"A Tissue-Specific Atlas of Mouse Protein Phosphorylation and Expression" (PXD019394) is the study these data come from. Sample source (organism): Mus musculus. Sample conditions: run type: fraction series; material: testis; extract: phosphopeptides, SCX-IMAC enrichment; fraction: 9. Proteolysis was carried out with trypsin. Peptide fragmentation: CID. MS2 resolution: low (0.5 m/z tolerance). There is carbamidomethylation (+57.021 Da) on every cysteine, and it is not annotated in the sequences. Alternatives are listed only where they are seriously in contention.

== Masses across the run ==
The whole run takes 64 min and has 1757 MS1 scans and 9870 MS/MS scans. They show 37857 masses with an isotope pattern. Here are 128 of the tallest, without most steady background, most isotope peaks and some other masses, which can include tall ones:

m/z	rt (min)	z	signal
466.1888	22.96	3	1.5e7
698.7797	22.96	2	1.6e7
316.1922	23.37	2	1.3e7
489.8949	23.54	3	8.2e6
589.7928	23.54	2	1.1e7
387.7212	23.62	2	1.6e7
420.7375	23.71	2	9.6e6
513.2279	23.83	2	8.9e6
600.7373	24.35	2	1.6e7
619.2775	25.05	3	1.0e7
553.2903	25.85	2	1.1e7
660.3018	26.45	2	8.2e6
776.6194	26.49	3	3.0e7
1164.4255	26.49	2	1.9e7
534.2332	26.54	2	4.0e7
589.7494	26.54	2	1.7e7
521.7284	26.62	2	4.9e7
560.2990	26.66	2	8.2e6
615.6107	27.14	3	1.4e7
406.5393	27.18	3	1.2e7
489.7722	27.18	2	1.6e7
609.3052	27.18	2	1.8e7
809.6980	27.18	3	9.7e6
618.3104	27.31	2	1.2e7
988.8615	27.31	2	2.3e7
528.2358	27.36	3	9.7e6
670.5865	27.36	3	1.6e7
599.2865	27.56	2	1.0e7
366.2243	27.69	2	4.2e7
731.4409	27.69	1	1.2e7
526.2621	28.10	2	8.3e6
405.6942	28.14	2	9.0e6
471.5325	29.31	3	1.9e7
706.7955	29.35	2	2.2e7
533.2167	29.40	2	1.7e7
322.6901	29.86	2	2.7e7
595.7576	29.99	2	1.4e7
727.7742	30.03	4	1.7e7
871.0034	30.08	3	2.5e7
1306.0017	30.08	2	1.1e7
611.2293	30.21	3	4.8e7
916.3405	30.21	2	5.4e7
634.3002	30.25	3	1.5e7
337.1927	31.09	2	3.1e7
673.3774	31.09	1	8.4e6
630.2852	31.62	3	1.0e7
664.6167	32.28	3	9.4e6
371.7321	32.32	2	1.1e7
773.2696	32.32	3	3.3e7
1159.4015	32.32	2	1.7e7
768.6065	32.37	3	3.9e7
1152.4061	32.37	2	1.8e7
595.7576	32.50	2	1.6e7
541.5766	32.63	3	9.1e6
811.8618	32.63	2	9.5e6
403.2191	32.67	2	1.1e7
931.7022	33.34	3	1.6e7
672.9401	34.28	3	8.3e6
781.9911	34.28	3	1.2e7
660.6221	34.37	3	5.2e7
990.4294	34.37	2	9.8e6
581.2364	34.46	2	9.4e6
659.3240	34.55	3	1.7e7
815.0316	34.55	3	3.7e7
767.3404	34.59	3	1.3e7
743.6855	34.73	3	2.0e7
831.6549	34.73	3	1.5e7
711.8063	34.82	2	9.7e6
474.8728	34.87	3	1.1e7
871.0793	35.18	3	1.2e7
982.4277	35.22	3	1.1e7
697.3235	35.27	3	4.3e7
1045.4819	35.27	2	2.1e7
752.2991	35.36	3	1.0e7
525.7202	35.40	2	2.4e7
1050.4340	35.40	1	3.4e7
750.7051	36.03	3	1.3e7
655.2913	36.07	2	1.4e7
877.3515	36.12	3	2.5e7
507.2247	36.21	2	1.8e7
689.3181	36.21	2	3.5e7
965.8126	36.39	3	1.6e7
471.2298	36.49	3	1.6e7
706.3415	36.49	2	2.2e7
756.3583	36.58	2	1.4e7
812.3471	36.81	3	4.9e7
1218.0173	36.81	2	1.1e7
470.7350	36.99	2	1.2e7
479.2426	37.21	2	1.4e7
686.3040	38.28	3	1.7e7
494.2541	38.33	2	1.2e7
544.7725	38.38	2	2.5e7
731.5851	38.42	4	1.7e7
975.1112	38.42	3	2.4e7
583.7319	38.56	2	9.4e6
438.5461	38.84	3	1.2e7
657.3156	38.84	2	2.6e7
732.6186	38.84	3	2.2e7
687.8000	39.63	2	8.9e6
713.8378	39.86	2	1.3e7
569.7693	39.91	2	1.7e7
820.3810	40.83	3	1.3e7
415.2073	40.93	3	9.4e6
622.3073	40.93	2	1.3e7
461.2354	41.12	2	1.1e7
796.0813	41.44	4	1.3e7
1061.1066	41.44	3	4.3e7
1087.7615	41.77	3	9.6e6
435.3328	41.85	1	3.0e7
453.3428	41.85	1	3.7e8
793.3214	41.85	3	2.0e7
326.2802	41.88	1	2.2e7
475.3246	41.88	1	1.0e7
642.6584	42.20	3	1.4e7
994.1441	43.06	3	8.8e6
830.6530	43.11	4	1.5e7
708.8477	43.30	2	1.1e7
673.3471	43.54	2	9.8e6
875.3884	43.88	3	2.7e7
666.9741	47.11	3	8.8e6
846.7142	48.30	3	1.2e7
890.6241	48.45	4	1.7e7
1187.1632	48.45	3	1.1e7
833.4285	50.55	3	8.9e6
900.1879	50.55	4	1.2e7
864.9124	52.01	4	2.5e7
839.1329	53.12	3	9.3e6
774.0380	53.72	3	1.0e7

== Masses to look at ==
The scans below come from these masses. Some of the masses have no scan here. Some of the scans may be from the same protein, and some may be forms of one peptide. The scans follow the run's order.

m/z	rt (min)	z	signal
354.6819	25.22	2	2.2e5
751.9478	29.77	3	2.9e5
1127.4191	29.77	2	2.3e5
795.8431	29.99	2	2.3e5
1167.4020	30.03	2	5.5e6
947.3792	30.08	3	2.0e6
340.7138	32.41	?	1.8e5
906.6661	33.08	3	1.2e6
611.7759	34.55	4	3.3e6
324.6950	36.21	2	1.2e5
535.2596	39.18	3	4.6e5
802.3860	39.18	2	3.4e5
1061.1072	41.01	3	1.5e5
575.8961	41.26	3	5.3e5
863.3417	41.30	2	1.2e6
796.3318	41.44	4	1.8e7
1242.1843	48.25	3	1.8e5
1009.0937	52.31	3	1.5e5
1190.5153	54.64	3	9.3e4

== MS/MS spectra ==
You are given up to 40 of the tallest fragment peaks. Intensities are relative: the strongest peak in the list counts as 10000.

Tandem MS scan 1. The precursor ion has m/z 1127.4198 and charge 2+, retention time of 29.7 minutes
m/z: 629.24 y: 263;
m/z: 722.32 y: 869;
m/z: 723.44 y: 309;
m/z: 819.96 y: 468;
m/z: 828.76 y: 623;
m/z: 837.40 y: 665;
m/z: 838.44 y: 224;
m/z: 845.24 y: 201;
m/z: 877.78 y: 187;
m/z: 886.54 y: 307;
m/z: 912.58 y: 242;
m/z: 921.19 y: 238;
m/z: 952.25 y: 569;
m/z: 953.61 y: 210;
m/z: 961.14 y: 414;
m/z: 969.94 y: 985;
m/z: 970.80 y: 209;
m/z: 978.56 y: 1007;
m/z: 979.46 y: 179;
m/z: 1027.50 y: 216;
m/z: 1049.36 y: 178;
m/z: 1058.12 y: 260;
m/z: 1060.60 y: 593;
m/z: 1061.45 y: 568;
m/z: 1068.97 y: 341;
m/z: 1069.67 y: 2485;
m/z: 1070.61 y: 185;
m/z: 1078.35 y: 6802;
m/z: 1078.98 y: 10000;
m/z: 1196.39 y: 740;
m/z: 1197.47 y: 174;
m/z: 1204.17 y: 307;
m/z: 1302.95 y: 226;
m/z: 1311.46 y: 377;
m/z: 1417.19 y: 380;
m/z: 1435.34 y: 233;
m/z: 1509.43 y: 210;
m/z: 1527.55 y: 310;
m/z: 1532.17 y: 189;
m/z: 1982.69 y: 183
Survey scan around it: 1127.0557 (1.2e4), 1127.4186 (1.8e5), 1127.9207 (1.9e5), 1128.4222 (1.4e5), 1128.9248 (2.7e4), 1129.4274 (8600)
Peak identities:
629.24,b6-98
722.32,y5
723.44,y5 M+1
828.76,y13^2+
837.40,y6
838.44,y6 M+1
845.24,b8-98
886.54,y14^2+
952.25,y7
969.94,y15^2+
978.56,y16-98^2+
1027.50,y16^2+
1049.36,y8-18
1058.12,b9
1078.35,p-98^2+
1196.39,y9
1197.47,y9 M+1
1204.17,b11-98
1311.46,y10
1417.19,b12
1509.43,y12-18
1527.55,y12
Candidates:
#1 SLDS[+79.9663]DESEDEDDDYQQKR - 0.95
From: 28 kDa heat- and acid-stable phosphoprotein (Pdap1, Q3UHX2)

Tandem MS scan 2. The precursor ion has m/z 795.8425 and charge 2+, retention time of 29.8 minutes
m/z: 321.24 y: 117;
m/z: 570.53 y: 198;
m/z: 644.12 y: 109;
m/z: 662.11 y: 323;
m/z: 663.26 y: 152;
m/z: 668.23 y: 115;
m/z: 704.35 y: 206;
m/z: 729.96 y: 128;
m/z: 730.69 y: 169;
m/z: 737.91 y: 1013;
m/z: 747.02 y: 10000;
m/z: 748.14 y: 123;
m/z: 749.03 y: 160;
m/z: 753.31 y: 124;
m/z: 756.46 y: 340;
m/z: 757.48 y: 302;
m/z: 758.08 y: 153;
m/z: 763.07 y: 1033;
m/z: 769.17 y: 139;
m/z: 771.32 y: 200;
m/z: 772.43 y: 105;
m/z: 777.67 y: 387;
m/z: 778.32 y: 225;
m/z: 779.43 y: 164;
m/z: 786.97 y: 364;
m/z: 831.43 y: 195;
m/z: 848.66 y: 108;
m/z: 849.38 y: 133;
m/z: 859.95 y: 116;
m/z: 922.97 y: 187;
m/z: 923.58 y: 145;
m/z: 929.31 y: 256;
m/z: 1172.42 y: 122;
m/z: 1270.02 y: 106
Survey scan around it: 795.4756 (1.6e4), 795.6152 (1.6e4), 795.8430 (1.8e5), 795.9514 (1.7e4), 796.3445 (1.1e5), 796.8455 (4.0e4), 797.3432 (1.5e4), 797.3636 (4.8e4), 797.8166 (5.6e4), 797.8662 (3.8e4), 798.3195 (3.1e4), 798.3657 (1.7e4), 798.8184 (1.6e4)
Peak identities:
662.11,y6
663.26,y6 M+1
747.02,p-98^2+
786.97,p-18^2+
831.43,b9-98
929.31,b9
1172.42,b12-98
Candidates:
#1 ASS[+79.9663]RVSGGFPEDSSK - 0.20
#2 AS[+79.9663]SRVSGGFPEDSSK - 0.20
#3 ASSRVS[+79.9663]GGFPEDSSK - 0.20
#4 none of these - 0.40
The site of the modification is ambiguous.
From: Syntaxin-7 (Stx7, O70439), if the peptide is right

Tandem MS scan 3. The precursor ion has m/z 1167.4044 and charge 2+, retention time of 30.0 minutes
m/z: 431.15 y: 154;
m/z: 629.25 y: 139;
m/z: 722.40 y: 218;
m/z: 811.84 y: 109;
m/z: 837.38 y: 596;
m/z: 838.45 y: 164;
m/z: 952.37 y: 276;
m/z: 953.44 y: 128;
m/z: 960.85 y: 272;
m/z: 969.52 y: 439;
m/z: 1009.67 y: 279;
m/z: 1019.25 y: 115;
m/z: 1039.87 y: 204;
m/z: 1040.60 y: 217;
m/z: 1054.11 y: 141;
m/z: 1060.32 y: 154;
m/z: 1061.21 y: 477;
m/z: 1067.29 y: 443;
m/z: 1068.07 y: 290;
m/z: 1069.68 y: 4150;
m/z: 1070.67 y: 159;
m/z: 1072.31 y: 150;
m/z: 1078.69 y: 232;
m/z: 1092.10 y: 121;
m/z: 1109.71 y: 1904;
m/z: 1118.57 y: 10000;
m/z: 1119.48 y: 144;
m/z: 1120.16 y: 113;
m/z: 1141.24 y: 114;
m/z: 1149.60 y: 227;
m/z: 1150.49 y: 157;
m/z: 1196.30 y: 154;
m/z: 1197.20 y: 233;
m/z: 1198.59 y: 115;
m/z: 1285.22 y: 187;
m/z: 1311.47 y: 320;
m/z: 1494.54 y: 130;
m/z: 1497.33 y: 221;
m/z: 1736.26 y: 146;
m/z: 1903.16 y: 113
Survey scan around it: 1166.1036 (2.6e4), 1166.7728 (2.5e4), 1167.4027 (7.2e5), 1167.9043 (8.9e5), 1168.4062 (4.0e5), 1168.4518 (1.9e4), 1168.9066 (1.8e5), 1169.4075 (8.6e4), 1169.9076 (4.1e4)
Against scan 1, this peptide measures about 79.97 Da heavier. Recurring here: that scan's y5, y6, y7 and y10. Shifted by that mass, divided by the ion's charge: scan 1's b12 to 1497.33, y15^2+ to 1009.67.
Peak identities:
431.15,y3
629.25,b6-98
722.40,y5
837.38,y6
838.45,y6 M+1
952.37,y7
953.44,y7 M+1
960.85,y15-98^2+
1009.67,y15^2+
1118.57,p-98^2+
1120.16,b9-18
1311.47,y10
1497.33,b12
Candidates:
#1 SLDS[+79.9663]DES[+79.9663]EDEDDDYQQKR - 0.75
#2 S[+79.9663]LDSDES[+79.9663]EDEDDDYQQKR - 0.20
The site of the modification is ambiguous.
From: 28 kDa heat- and acid-stable phosphoprotein (Pdap1, Q3UHX2)

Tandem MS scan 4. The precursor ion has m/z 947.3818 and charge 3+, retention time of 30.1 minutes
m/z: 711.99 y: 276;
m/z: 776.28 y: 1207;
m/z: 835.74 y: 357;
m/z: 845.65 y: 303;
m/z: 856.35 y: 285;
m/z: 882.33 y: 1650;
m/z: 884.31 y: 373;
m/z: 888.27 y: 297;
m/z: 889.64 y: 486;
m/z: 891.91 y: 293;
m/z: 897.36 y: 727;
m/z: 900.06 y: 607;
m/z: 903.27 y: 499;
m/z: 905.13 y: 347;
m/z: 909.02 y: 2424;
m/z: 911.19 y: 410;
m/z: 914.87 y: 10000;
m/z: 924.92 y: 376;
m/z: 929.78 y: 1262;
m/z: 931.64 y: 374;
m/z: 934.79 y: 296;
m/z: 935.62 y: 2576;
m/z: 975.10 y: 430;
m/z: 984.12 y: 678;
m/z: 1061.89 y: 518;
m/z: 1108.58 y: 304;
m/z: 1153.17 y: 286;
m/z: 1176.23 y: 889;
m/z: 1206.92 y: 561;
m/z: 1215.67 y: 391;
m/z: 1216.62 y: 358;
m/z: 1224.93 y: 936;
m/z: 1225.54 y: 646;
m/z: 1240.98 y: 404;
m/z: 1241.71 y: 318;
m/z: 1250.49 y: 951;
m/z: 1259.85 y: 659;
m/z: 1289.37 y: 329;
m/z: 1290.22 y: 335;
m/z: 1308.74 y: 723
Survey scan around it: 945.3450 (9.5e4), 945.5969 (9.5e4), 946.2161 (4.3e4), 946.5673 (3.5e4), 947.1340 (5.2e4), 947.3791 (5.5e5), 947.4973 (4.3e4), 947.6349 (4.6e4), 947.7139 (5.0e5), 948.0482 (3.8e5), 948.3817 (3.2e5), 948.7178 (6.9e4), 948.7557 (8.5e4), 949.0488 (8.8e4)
Peak identities:
711.99,y12^2+
776.28,y7 or y13^2+
897.36,y15^2+
914.87,p-98^3+
984.12,b17-98^2+
1061.89,y18^2+
1224.93,y21^2+
1250.49,b22-98^2+
1289.37,b11
1308.74,y22^2+
Candidates:
#1 SHS[+79.9663]PTQNQSLEEHDQVS[+79.9663]PSTCSPK - 0.45
#2 SHS[+79.9663]PTQNQSLEEHDQVSPSTCS[+79.9663]PK - 0.25
#3 SHS[+79.9663]PTQNQSLEEHDQVSPS[+79.9663]TCSPK - 0.05
#4 none of these - 0.25
The site of the modification is ambiguous.
From: Zinc finger matrin-type protein 1 (Zmat1, Q3V0C1), if the peptide is right

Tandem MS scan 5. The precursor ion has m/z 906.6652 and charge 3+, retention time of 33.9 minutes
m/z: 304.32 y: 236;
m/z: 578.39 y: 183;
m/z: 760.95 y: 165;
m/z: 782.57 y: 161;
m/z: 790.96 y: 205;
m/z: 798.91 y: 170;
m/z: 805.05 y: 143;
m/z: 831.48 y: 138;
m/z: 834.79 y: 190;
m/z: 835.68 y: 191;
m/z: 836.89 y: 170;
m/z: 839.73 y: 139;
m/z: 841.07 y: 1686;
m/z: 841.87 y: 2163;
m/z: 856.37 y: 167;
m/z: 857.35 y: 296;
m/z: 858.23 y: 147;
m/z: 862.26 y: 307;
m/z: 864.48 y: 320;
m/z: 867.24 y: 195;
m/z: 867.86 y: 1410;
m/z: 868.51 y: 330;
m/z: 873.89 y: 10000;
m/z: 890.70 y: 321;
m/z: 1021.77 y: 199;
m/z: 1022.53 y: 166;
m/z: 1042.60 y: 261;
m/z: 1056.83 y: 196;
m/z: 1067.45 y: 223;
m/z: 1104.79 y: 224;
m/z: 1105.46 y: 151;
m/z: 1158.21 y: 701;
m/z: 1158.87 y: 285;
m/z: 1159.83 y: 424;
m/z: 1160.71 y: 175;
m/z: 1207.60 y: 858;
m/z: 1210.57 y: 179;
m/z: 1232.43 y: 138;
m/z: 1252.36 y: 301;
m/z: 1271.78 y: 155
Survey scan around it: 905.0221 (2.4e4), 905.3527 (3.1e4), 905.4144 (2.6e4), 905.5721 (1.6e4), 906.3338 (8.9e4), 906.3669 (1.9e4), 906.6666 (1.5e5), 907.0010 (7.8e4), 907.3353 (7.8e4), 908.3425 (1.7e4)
Peak identities:
304.32,y2
790.96,b6
841.87,y14^2+
873.89,p-98^3+
1104.79,y18^2+
1158.21,b20-98^2+
1207.60,b20^2+
1252.36,y20^2+
Candidates:
#1 RGS[+79.9663]QS[+79.9663]DEDSCSLHSQTFSEDER via the M+1 peak - 0.15
#2 RGSQS[+79.9663]DEDSCS[+79.9663]LHSQTFSEDER via the M+1 peak - 0.15
#3 RGSQS[+79.9663]DEDSCSLHS[+79.9663]QTFSEDER via the M+1 peak - 0.10
#4 RGS[+79.9663]QSDEDSCS[+79.9663]LHSQTFSEDER via the M+1 peak - 0.10
#5 none of these - 0.50
The site of the modification is ambiguous.
From: BLOC-2 complex member HPS5 (Hps5, P59438), if the peptide is right

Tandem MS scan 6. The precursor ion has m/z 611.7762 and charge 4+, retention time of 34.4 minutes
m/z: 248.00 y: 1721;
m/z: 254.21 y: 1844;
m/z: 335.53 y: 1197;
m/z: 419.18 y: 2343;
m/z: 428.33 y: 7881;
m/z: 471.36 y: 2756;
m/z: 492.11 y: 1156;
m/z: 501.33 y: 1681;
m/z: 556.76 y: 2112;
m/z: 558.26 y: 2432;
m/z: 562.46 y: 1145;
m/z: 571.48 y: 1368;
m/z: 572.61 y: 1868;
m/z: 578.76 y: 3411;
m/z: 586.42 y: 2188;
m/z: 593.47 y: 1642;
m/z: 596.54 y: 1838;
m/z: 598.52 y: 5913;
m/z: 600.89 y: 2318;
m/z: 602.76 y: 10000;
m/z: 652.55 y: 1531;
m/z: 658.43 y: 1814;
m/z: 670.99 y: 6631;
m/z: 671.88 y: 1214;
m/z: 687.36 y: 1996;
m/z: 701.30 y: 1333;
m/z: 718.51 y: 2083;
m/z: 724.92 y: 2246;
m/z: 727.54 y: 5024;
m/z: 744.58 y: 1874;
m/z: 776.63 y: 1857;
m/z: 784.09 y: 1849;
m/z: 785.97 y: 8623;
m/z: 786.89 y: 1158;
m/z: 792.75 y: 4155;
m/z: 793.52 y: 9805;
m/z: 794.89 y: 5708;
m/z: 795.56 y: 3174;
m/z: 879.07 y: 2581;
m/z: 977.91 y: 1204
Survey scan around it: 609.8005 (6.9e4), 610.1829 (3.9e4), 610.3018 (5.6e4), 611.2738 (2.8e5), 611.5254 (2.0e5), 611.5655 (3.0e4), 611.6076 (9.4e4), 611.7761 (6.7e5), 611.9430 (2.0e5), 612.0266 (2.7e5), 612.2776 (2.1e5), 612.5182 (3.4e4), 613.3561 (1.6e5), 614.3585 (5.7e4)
Peak identities:
254.21,b2
428.33,y8^2+
471.36,y4
492.11,b4
558.26,y5
586.42,b16^3+ or y17-98^3+
687.36,y6
744.58,b13^2+
785.97,b14-18^2+
794.89,b14^2+
879.07,b16^2+ or y17-98^2+
977.91,b18-18^2+
Candidates:
#1 RPAS[+79.9663]PSS[+79.9663]PEHLPATPAESPAQR via the M+1 peak - 0.30
#2 RPASPSS[+79.9663]PEHLPAT[+79.9663]PAESPAQR via the M+1 peak - 0.30
#3 RPAS[+79.9663]PSSPEHLPAT[+79.9663]PAESPAQR via the M+1 peak - 0.20
#4 RPAS[+79.9663]PS[+79.9663]SPEHLPATPAESPAQR via the M+1 peak - 0.05
#5 none of these - 0.15
The site of the modification is ambiguous.
From: Sin3 histone deacetylase corepressor complex component SDS3 (Suds3, Q8BR65), if the peptide is right

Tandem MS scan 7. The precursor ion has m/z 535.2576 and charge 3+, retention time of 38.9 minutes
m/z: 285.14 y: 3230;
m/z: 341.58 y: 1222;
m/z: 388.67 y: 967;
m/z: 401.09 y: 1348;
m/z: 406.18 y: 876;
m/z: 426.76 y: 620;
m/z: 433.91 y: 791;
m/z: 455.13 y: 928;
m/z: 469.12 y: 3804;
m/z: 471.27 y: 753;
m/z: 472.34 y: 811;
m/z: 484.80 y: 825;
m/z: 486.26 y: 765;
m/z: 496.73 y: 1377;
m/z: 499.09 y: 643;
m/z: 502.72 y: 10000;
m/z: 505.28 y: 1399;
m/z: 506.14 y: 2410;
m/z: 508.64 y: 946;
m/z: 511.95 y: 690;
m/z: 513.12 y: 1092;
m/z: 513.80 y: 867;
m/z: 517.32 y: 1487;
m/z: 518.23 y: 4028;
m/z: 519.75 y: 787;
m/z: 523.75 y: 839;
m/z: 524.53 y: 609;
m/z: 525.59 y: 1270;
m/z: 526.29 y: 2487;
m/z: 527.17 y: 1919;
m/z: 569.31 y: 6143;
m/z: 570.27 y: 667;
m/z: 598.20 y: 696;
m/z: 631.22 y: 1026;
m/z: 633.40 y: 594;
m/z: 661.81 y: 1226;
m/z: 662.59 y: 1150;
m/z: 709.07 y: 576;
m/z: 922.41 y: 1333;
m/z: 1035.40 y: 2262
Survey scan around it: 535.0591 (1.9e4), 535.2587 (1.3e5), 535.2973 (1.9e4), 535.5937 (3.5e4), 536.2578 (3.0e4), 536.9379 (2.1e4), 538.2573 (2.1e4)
Peak identities:
285.14,y5^2+
341.58,y6^2+
401.09,y3 or b3
406.18,y7^2+
455.13,y4-17 or y8^2+
469.12,b8-98^2+
472.34,y4
502.72,p-98^3+
518.23,b8^2+
569.31,y5
570.27,y5 M+1
598.20,b5-98
922.41,b7
1035.40,b8
Candidates:
#1 LRMQS[+79.9663]PELPAPER - 0.99
From: Protein scribble homolog (Scrib, Q80U72)

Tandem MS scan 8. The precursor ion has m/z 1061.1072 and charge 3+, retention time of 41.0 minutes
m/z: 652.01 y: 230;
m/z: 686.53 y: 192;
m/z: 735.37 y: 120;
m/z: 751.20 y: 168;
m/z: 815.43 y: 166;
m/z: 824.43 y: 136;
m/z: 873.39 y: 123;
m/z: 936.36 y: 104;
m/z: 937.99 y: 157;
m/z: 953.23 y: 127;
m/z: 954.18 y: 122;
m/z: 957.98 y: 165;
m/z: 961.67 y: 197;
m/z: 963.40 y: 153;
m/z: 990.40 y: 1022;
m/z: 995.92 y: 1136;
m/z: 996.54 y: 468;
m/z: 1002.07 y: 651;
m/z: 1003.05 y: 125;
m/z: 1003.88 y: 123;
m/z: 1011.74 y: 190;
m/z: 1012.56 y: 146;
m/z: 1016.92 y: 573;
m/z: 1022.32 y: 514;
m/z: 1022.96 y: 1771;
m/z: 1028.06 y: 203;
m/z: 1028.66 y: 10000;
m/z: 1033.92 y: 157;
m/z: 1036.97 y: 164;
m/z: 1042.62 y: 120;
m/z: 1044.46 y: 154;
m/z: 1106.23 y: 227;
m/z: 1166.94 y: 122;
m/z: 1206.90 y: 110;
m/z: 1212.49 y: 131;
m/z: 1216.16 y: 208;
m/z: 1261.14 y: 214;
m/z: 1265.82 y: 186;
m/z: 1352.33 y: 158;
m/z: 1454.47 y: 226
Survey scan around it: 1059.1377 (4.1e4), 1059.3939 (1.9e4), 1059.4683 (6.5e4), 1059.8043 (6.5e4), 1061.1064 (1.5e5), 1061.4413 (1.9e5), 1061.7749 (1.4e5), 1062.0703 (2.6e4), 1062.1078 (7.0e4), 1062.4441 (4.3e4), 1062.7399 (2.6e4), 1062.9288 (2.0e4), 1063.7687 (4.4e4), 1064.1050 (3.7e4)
Peak identities:
990.40,y24^3+ or y25-98^3+
995.92,b16-18^2+
1002.07,y17-98^2+
1022.96,y25^3+
1028.66,p-98^3+
1216.16,y20^2+
1261.14,b20^2+
1454.47,b12
Candidates:
#1 NVRS[+79.9663]DVSDQEEDEES[+79.9663]ERCPVSINLSK - 0.45
#2 NVRS[+79.9663]DVSDQEEDEESERCPVSINLS[+79.9663]K - 0.15
#3 NVRS[+79.9663]DVSDQEEDEESERCPVS[+79.9663]INLSK - 0.10
#4 NVRSDVS[+79.9663]DQEEDEES[+79.9663]ERCPVSINLSK - 0.10
#5 none of these - 0.20
The site of the modification is ambiguous.
From: Pericentriolar material 1 protein (Pcm1, Q9R0L6)

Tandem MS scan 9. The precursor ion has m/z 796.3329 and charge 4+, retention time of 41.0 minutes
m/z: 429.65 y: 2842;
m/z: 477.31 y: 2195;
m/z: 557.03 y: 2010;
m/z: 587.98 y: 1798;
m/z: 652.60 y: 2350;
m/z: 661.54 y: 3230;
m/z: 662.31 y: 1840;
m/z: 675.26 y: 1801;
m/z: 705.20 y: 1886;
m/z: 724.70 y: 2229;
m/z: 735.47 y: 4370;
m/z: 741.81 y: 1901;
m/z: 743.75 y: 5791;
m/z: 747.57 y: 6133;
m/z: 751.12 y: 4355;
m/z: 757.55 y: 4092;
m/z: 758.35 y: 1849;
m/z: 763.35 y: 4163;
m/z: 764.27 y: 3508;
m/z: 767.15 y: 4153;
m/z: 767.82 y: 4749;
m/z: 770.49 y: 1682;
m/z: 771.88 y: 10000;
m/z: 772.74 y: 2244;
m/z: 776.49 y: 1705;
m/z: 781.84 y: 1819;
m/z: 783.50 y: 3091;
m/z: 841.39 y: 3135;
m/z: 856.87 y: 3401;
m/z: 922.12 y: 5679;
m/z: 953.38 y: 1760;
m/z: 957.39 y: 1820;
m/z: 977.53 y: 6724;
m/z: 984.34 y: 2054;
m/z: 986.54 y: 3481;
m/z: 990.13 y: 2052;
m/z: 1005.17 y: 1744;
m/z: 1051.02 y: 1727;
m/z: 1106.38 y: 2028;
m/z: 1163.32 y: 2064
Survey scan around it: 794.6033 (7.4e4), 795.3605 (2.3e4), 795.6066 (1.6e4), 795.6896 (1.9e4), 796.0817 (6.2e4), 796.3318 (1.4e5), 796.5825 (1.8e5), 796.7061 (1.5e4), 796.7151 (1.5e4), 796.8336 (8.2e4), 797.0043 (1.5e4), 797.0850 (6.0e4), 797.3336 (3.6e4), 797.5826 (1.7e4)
Peak identities:
477.31,b8^2+
557.03,b10-98^2+
735.47,y12^2+
743.75,y18^3+ or b13-98^2+
751.12,b6 or y13-98^2+
771.88,p-98^4+
783.50,b13-18^2+
856.87,b14^2+
922.12,y15^2+
953.38,b8
986.54,y16^2+
990.13,y24^3+
1051.02,y17^2+
Candidates:
#1 NVRS[+79.9663]DVSDQEEDEESERCPVSINLS[+79.9663]K via the M+1 peak - 0.35
#2 NVRS[+79.9663]DVSDQEEDEESERCPVS[+79.9663]INLSK via the M+1 peak - 0.20
#3 NVRS[+79.9663]DVSDQEEDEES[+79.9663]ERCPVSINLSK via the M+1 peak - 0.10
#4 NVRSDVS[+79.9663]DQEEDEESERCPVSINLS[+79.9663]K via the M+1 peak - 0.10
#5 none of these - 0.25
The site of the modification is ambiguous.
From: Pericentriolar material 1 protein (Pcm1, Q9R0L6), if the peptide is right

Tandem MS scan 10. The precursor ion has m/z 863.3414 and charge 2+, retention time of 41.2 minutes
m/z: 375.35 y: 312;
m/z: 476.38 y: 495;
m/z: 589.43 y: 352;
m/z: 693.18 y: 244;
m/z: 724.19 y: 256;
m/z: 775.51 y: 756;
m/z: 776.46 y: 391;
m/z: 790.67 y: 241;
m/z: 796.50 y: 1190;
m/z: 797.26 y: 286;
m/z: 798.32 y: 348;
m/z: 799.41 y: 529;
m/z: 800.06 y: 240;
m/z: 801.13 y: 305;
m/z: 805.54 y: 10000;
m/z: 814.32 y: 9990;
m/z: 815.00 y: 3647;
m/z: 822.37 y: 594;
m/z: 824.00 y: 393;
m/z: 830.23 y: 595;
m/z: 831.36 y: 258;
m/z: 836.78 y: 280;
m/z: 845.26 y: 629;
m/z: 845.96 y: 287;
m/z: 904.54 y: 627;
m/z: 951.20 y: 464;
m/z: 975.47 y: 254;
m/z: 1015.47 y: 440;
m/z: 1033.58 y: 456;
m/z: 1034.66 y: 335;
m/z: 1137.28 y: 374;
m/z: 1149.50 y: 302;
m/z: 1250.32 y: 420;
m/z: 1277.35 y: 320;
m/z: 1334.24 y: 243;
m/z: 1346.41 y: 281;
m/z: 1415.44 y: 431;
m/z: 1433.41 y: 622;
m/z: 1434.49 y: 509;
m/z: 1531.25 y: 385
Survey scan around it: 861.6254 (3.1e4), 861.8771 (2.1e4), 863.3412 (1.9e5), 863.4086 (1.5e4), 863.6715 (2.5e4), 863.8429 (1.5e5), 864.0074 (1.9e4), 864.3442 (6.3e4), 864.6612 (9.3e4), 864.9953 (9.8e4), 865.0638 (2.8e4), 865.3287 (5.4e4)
Peak identities:
375.35,y3
476.38,y4
589.43,y5
693.18,b6
724.19,b7-98
775.51,y6
776.46,y6 M+1
814.32,p-98^2+
822.37,b7
904.54,y7
951.20,b8
1015.47,y8-18
1033.58,y8
1034.66,y8 M+1
1137.28,b9
1250.32,b10
Candidates:
#1 HGSS[+79.9663]EDEEWLTAER - 0.65
#2 HGS[+79.9663]SEDEEWLTAER - 0.30
The site of the modification is ambiguous.
From: Ubiquitin carboxyl-terminal hydrolase 9X (Usp9x, P70398)

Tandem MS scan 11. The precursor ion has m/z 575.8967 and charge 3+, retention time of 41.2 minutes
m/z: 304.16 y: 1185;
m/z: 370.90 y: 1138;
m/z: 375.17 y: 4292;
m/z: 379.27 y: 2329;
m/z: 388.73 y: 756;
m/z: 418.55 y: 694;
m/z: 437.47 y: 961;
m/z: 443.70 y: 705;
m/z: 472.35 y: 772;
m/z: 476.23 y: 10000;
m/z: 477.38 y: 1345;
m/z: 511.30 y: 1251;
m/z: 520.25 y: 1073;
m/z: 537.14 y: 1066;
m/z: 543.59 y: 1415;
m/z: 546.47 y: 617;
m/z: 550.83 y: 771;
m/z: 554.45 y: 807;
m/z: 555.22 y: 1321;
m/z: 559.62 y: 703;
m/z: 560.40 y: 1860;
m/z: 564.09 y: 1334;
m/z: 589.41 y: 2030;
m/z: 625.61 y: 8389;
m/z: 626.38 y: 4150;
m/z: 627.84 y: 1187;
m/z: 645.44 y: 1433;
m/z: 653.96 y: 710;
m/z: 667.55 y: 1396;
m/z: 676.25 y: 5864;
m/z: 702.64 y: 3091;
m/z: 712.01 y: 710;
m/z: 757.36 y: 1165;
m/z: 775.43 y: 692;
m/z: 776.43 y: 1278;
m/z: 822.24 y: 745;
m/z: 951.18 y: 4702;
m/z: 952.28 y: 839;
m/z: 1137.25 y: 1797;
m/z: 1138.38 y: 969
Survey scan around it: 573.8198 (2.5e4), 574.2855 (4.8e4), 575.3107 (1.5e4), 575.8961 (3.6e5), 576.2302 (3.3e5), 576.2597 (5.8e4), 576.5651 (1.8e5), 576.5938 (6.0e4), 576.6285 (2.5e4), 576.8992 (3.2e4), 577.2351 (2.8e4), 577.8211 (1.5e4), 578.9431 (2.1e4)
Peak identities:
304.16,y2
375.17,y3
443.70,y7-18^2+
476.23,y4
477.38,y4 M+1
520.25,b9-98^2+
543.59,p-98^3+
560.40,b9-18^2+
589.41,y5
625.61,b10^2+
676.25,b11^2+
712.01,b12^2+
757.36,y6-18 or y12-18^2+
775.43,y6
776.43,b13^2+
822.24,b7
951.18,b8
952.28,b8 M+1
1137.25,b9
1138.38,b9 M+1
Candidates:
#1 HGS[+79.9663]SEDEEWLTAER - 0.55
#2 HGSS[+79.9663]EDEEWLTAER - 0.45
The site of the modification is ambiguous.
From: Ubiquitin carboxyl-terminal hydrolase 9X (Usp9x, P70398)

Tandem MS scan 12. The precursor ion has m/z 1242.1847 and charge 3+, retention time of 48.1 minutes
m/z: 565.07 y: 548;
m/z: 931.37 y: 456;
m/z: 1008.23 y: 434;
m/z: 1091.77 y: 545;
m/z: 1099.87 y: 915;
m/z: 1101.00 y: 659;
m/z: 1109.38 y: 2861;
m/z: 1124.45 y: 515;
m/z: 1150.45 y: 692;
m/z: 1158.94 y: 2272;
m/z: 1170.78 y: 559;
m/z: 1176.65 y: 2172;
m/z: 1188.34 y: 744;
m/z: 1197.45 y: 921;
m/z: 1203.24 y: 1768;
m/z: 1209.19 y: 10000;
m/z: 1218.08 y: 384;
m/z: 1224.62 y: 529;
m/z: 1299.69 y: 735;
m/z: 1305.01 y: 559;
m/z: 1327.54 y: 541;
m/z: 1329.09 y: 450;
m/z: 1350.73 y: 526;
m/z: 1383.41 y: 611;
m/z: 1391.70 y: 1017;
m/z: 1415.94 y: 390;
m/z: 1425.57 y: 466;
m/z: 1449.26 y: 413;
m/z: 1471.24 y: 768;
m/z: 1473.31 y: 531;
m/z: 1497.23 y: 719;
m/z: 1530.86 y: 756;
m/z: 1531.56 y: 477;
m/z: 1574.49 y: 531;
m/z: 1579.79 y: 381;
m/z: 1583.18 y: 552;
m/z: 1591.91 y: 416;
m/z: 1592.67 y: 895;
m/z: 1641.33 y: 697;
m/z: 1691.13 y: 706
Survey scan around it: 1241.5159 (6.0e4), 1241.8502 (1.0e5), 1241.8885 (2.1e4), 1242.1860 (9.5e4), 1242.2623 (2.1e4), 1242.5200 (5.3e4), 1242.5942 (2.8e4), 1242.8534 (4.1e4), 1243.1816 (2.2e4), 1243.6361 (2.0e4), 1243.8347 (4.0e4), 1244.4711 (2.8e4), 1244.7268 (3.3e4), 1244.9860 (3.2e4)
Peak identities:
565.07,b5
1099.87,y19-18^2+
1109.38,y19^2+
1158.94,y20^2+
1209.19,p-98^3+
1299.69,y22^2+
1391.70,b23-98^2+ or y24-98^2+
1449.26,y25-98^2+
1530.86,y26-98^2+
1579.79,y26^2+
1641.33,b27^2+
Candidates:
#1 SAYQDYDS[+79.9663]DS[+79.9663]DVPEELKRDYVDEQTGDVPVK via the M+2 peak - 0.60
#2 S[+79.9663]AYQDYDSDS[+79.9663]DVPEELKRDYVDEQTGDVPVK via the M+2 peak - 0.10
#3 SAYQ[+0.9840]DYDS[+79.9663]DS[+79.9663]DVPEELKRDYVDEQTGDVPVK via the M+1 peak - 0.05
#4 none of these - 0.25
From: Syndetin (Vps50, Q8CI71), if the peptide is right

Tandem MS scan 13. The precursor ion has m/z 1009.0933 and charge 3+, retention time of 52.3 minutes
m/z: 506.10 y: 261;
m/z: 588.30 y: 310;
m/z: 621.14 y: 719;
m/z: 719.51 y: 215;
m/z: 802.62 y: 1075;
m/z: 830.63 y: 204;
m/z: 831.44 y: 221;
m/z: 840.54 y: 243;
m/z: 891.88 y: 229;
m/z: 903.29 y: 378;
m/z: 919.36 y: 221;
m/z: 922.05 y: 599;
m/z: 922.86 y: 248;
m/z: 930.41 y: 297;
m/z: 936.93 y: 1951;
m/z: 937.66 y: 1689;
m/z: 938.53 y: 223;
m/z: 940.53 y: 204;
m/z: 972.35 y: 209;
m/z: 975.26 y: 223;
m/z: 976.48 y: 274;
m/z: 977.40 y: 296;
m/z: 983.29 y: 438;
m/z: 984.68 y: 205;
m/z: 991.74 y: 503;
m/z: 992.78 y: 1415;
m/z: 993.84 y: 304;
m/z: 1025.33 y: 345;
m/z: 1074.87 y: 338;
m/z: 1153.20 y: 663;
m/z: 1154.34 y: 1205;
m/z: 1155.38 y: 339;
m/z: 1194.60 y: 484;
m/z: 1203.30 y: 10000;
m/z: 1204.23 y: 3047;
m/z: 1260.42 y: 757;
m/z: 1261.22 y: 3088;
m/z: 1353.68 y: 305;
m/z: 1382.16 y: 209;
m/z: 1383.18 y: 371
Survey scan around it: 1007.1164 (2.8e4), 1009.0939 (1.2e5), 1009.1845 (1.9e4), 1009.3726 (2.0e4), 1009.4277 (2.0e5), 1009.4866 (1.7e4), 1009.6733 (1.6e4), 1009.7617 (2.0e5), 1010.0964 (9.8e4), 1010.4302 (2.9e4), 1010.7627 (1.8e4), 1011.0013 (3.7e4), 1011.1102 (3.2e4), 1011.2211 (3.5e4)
Peak identities:
506.10,b4
588.30,y5
621.14,b5
719.51,y6
802.62,y13^2+ or y20^3+
919.36,y8
936.93,y16^2+
972.35,b16^2+
992.78,y17-17^2+
1025.33,b8
1154.34,y19^2+ or b19^2+
1203.30,y20^2+
1260.42,y21^2+
1353.68,y22^2+
1382.16,y23^2+
Candidates:
#1 DFGWDPCFQPDGYEQTYAEMPKSEK - 0.99
From: Inosine triphosphate pyrophosphatase (Itpa, Q9D892)

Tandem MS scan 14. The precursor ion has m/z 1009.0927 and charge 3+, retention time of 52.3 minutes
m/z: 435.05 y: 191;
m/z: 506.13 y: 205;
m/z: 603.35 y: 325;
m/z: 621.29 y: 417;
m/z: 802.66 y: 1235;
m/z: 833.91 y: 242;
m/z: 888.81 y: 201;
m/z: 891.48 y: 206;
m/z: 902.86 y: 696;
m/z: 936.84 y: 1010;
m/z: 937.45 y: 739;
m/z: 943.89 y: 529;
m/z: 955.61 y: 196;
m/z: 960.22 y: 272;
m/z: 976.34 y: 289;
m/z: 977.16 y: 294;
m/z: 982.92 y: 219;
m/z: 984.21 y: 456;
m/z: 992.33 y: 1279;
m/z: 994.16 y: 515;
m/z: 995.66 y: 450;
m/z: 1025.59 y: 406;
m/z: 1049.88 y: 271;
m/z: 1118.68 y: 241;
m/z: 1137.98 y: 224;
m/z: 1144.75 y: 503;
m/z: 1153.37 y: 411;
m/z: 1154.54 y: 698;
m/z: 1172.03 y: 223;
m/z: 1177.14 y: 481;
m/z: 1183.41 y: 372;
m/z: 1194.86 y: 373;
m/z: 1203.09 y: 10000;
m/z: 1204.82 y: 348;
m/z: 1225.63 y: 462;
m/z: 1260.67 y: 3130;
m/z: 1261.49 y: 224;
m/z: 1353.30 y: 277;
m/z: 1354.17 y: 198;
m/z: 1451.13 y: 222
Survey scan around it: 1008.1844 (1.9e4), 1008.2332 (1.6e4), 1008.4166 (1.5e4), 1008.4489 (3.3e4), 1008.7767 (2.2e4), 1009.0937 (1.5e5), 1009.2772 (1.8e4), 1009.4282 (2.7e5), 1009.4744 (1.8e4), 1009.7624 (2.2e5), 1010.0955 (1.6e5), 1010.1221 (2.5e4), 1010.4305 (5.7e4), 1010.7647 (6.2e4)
Same precursor as scan 13 and at about the same time. Recurring here: scan 13's b4, b5, y16^2+, y20^2+ and y21^2+.
Peak identities:
506.13,b4
603.35,b5-18
621.29,b5
802.66,y13^2+ or y20^3+
936.84,y16^2+
992.33,y17-18^2+ or y17-17^2+
1153.37,b9
1183.41,y10
1203.09,y20^2+
1260.67,y21^2+
Candidates:
#1 DFGWDPCFQPDGYEQTYAEMPKSEK - 0.90
From: Inosine triphosphate pyrophosphatase (Itpa, Q9D892)

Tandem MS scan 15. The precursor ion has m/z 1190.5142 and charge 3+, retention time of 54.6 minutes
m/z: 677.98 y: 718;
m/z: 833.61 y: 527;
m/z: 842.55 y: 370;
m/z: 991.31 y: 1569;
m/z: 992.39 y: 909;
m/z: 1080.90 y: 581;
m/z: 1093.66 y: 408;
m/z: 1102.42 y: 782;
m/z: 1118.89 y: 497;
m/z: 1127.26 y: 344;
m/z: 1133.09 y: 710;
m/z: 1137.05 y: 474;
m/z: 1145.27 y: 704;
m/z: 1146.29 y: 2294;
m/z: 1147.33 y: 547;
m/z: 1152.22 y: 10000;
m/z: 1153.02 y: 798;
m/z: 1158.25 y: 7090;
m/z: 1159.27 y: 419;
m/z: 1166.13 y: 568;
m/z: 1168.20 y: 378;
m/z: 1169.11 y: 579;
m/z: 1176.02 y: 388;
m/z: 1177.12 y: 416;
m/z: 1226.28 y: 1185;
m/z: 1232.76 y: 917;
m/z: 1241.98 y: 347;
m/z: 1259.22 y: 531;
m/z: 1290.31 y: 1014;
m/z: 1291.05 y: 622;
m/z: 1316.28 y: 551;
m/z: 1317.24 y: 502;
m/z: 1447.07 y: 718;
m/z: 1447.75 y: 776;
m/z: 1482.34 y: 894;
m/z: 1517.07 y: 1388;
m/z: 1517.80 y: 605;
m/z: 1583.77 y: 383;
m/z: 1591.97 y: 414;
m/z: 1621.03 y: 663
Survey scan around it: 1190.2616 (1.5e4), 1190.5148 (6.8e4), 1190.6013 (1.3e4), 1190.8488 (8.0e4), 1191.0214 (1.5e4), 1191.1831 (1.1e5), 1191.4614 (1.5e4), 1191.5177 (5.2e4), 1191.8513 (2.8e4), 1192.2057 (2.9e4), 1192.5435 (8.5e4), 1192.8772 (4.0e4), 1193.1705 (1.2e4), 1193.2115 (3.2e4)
Peak identities:
991.31,y8
992.39,y8 M+1
1102.42,y9-17
1145.27,y20^2+
1158.25,p-98^3+
1177.12,b22-98^2+
1226.28,b22^2+
1259.22,y22^2+
1290.31,b23^2+
1316.28,y23^2+
Candidates:
#1 S[+79.9663]STFSSFDNDIENHLIGGHNVVQPTDMEENR - 0.25
#2 SS[+79.9663]TFSSFDNDIENHLIGGHNVVQPTDMEENR - 0.20
#3 SSTFSS[+79.9663]FDNDIENHLIGGHNVVQPTDMEENR - 0.15
#4 SSTFS[+79.9663]SFDNDIENHLIGGHNVVQPTDMEENR - 0.15
#5 none of these - 0.25
The site of the modification is ambiguous.
From: TBC1 domain family member 1 (Tbc1d1, Q60949), if the peptide is right

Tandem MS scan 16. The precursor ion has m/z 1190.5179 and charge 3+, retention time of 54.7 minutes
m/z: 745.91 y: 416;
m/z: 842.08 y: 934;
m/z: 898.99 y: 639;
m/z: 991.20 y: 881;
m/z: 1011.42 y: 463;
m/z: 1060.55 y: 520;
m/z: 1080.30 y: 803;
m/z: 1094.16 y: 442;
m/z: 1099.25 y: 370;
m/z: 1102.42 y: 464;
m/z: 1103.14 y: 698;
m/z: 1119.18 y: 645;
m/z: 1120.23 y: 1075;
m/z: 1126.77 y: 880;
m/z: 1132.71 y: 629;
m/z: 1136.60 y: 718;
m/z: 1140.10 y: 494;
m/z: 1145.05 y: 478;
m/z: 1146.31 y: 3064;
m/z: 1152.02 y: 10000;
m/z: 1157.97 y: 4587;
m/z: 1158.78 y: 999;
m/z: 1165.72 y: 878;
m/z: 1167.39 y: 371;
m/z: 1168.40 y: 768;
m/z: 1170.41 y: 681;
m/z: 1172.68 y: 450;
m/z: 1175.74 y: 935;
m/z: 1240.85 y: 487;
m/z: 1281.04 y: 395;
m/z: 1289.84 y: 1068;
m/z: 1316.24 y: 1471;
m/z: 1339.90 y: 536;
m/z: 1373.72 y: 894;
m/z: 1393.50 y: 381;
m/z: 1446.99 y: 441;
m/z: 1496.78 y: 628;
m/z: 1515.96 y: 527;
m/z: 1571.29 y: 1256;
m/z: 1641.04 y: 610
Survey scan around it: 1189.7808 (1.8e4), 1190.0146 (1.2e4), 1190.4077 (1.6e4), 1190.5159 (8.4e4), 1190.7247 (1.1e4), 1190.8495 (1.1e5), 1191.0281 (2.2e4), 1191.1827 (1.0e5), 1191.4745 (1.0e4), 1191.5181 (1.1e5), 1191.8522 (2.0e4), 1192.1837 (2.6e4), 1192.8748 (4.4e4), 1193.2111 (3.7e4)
Peak identities:
842.08,y15^2+
991.20,y8
1080.30,y19^2+
1119.18,y9
1126.77,b20^2+
1145.05,y20^2+
1157.97,p-98^3+
1167.39,b21-18^2+
1168.40,b10
1240.85,b23-98^2+
1289.84,b23^2+ or b24-98^2+
1316.24,y23^2+
1339.90,b25-98^2+
1373.72,y24^2+
1641.04,b29^2+
Candidates:
#1 S[+79.9663]STFSSFDNDIENHLIGGHNVVQPTDMEENR - 0.25
#2 SS[+79.9663]TFSSFDNDIENHLIGGHNVVQPTDMEENR - 0.20
#3 SSTFS[+79.9663]SFDNDIENHLIGGHNVVQPTDMEENR - 0.20
#4 SSTFSS[+79.9663]FDNDIENHLIGGHNVVQPTDMEENR - 0.15
#5 none of these - 0.20
The site of the modification is ambiguous.
From: TBC1 domain family member 1 (Tbc1d1, Q60949), if the peptide is right

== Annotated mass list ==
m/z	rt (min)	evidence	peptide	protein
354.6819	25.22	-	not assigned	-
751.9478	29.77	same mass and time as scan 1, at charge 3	SLDS[+79.9663]DESEDEDDDYQQKR	Pdap1
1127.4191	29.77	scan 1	SLDS[+79.9663]DESEDEDDDYQQKR	Pdap1
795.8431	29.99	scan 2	ASS[+79.9663]RVSGGFPEDSSK (only a guess)	Stx7, if the peptide is right
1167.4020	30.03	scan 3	SLDS[+79.9663]DES[+79.9663]EDEDDDYQQKR (site uncertain)	Pdap1
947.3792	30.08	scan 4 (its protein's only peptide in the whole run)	SHS[+79.9663]PTQNQSLEEHDQVS[+79.9663]PSTCSPK (only a guess)	Zmat1, if the peptide is right (rests on one peptide)
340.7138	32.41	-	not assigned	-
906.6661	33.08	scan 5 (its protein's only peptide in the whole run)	RGS[+79.9663]QS[+79.9663]DEDSCSLHSQTFSEDER via the M+1 peak (only a guess)	Hps5, if the peptide is right (rests on one peptide)
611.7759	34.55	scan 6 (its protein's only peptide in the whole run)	RPAS[+79.9663]PSS[+79.9663]PEHLPATPAESPAQR via the M+1 peak (only a guess)	Suds3, if the peptide is right (rests on one peptide)
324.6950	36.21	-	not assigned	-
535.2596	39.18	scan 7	LRMQS[+79.9663]PELPAPER	Scrib
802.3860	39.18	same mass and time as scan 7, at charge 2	LRMQS[+79.9663]PELPAPER	Scrib
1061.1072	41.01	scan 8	NVRS[+79.9663]DVSDQEEDEES[+79.9663]ERCPVSINLSK (site uncertain)	Pcm1
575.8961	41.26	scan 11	HGS[+79.9663]SEDEEWLTAER (site uncertain)	Usp9x
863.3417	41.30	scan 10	HGSS[+79.9663]EDEEWLTAER (site uncertain)	Usp9x
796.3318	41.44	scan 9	NVRS[+79.9663]DVSDQEEDEESERCPVSINLS[+79.9663]K via the M+1 peak (only a guess)	Pcm1, if the peptide is right
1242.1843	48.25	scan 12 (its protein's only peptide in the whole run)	SAYQDYDS[+79.9663]DS[+79.9663]DVPEELKRDYVDEQTGDVPVK via the M+2 peak (uncertain)	Vps50, if the peptide is right (rests on one peptide)
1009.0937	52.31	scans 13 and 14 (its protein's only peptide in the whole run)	DFGWDPCFQPDGYEQTYAEMPKSEK	Itpa (rests on one peptide)
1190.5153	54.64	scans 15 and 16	S[+79.9663]STFSSFDNDIENHLIGGHNVVQPTDMEENR (only a guess)	Tbc1d1, if the peptide is right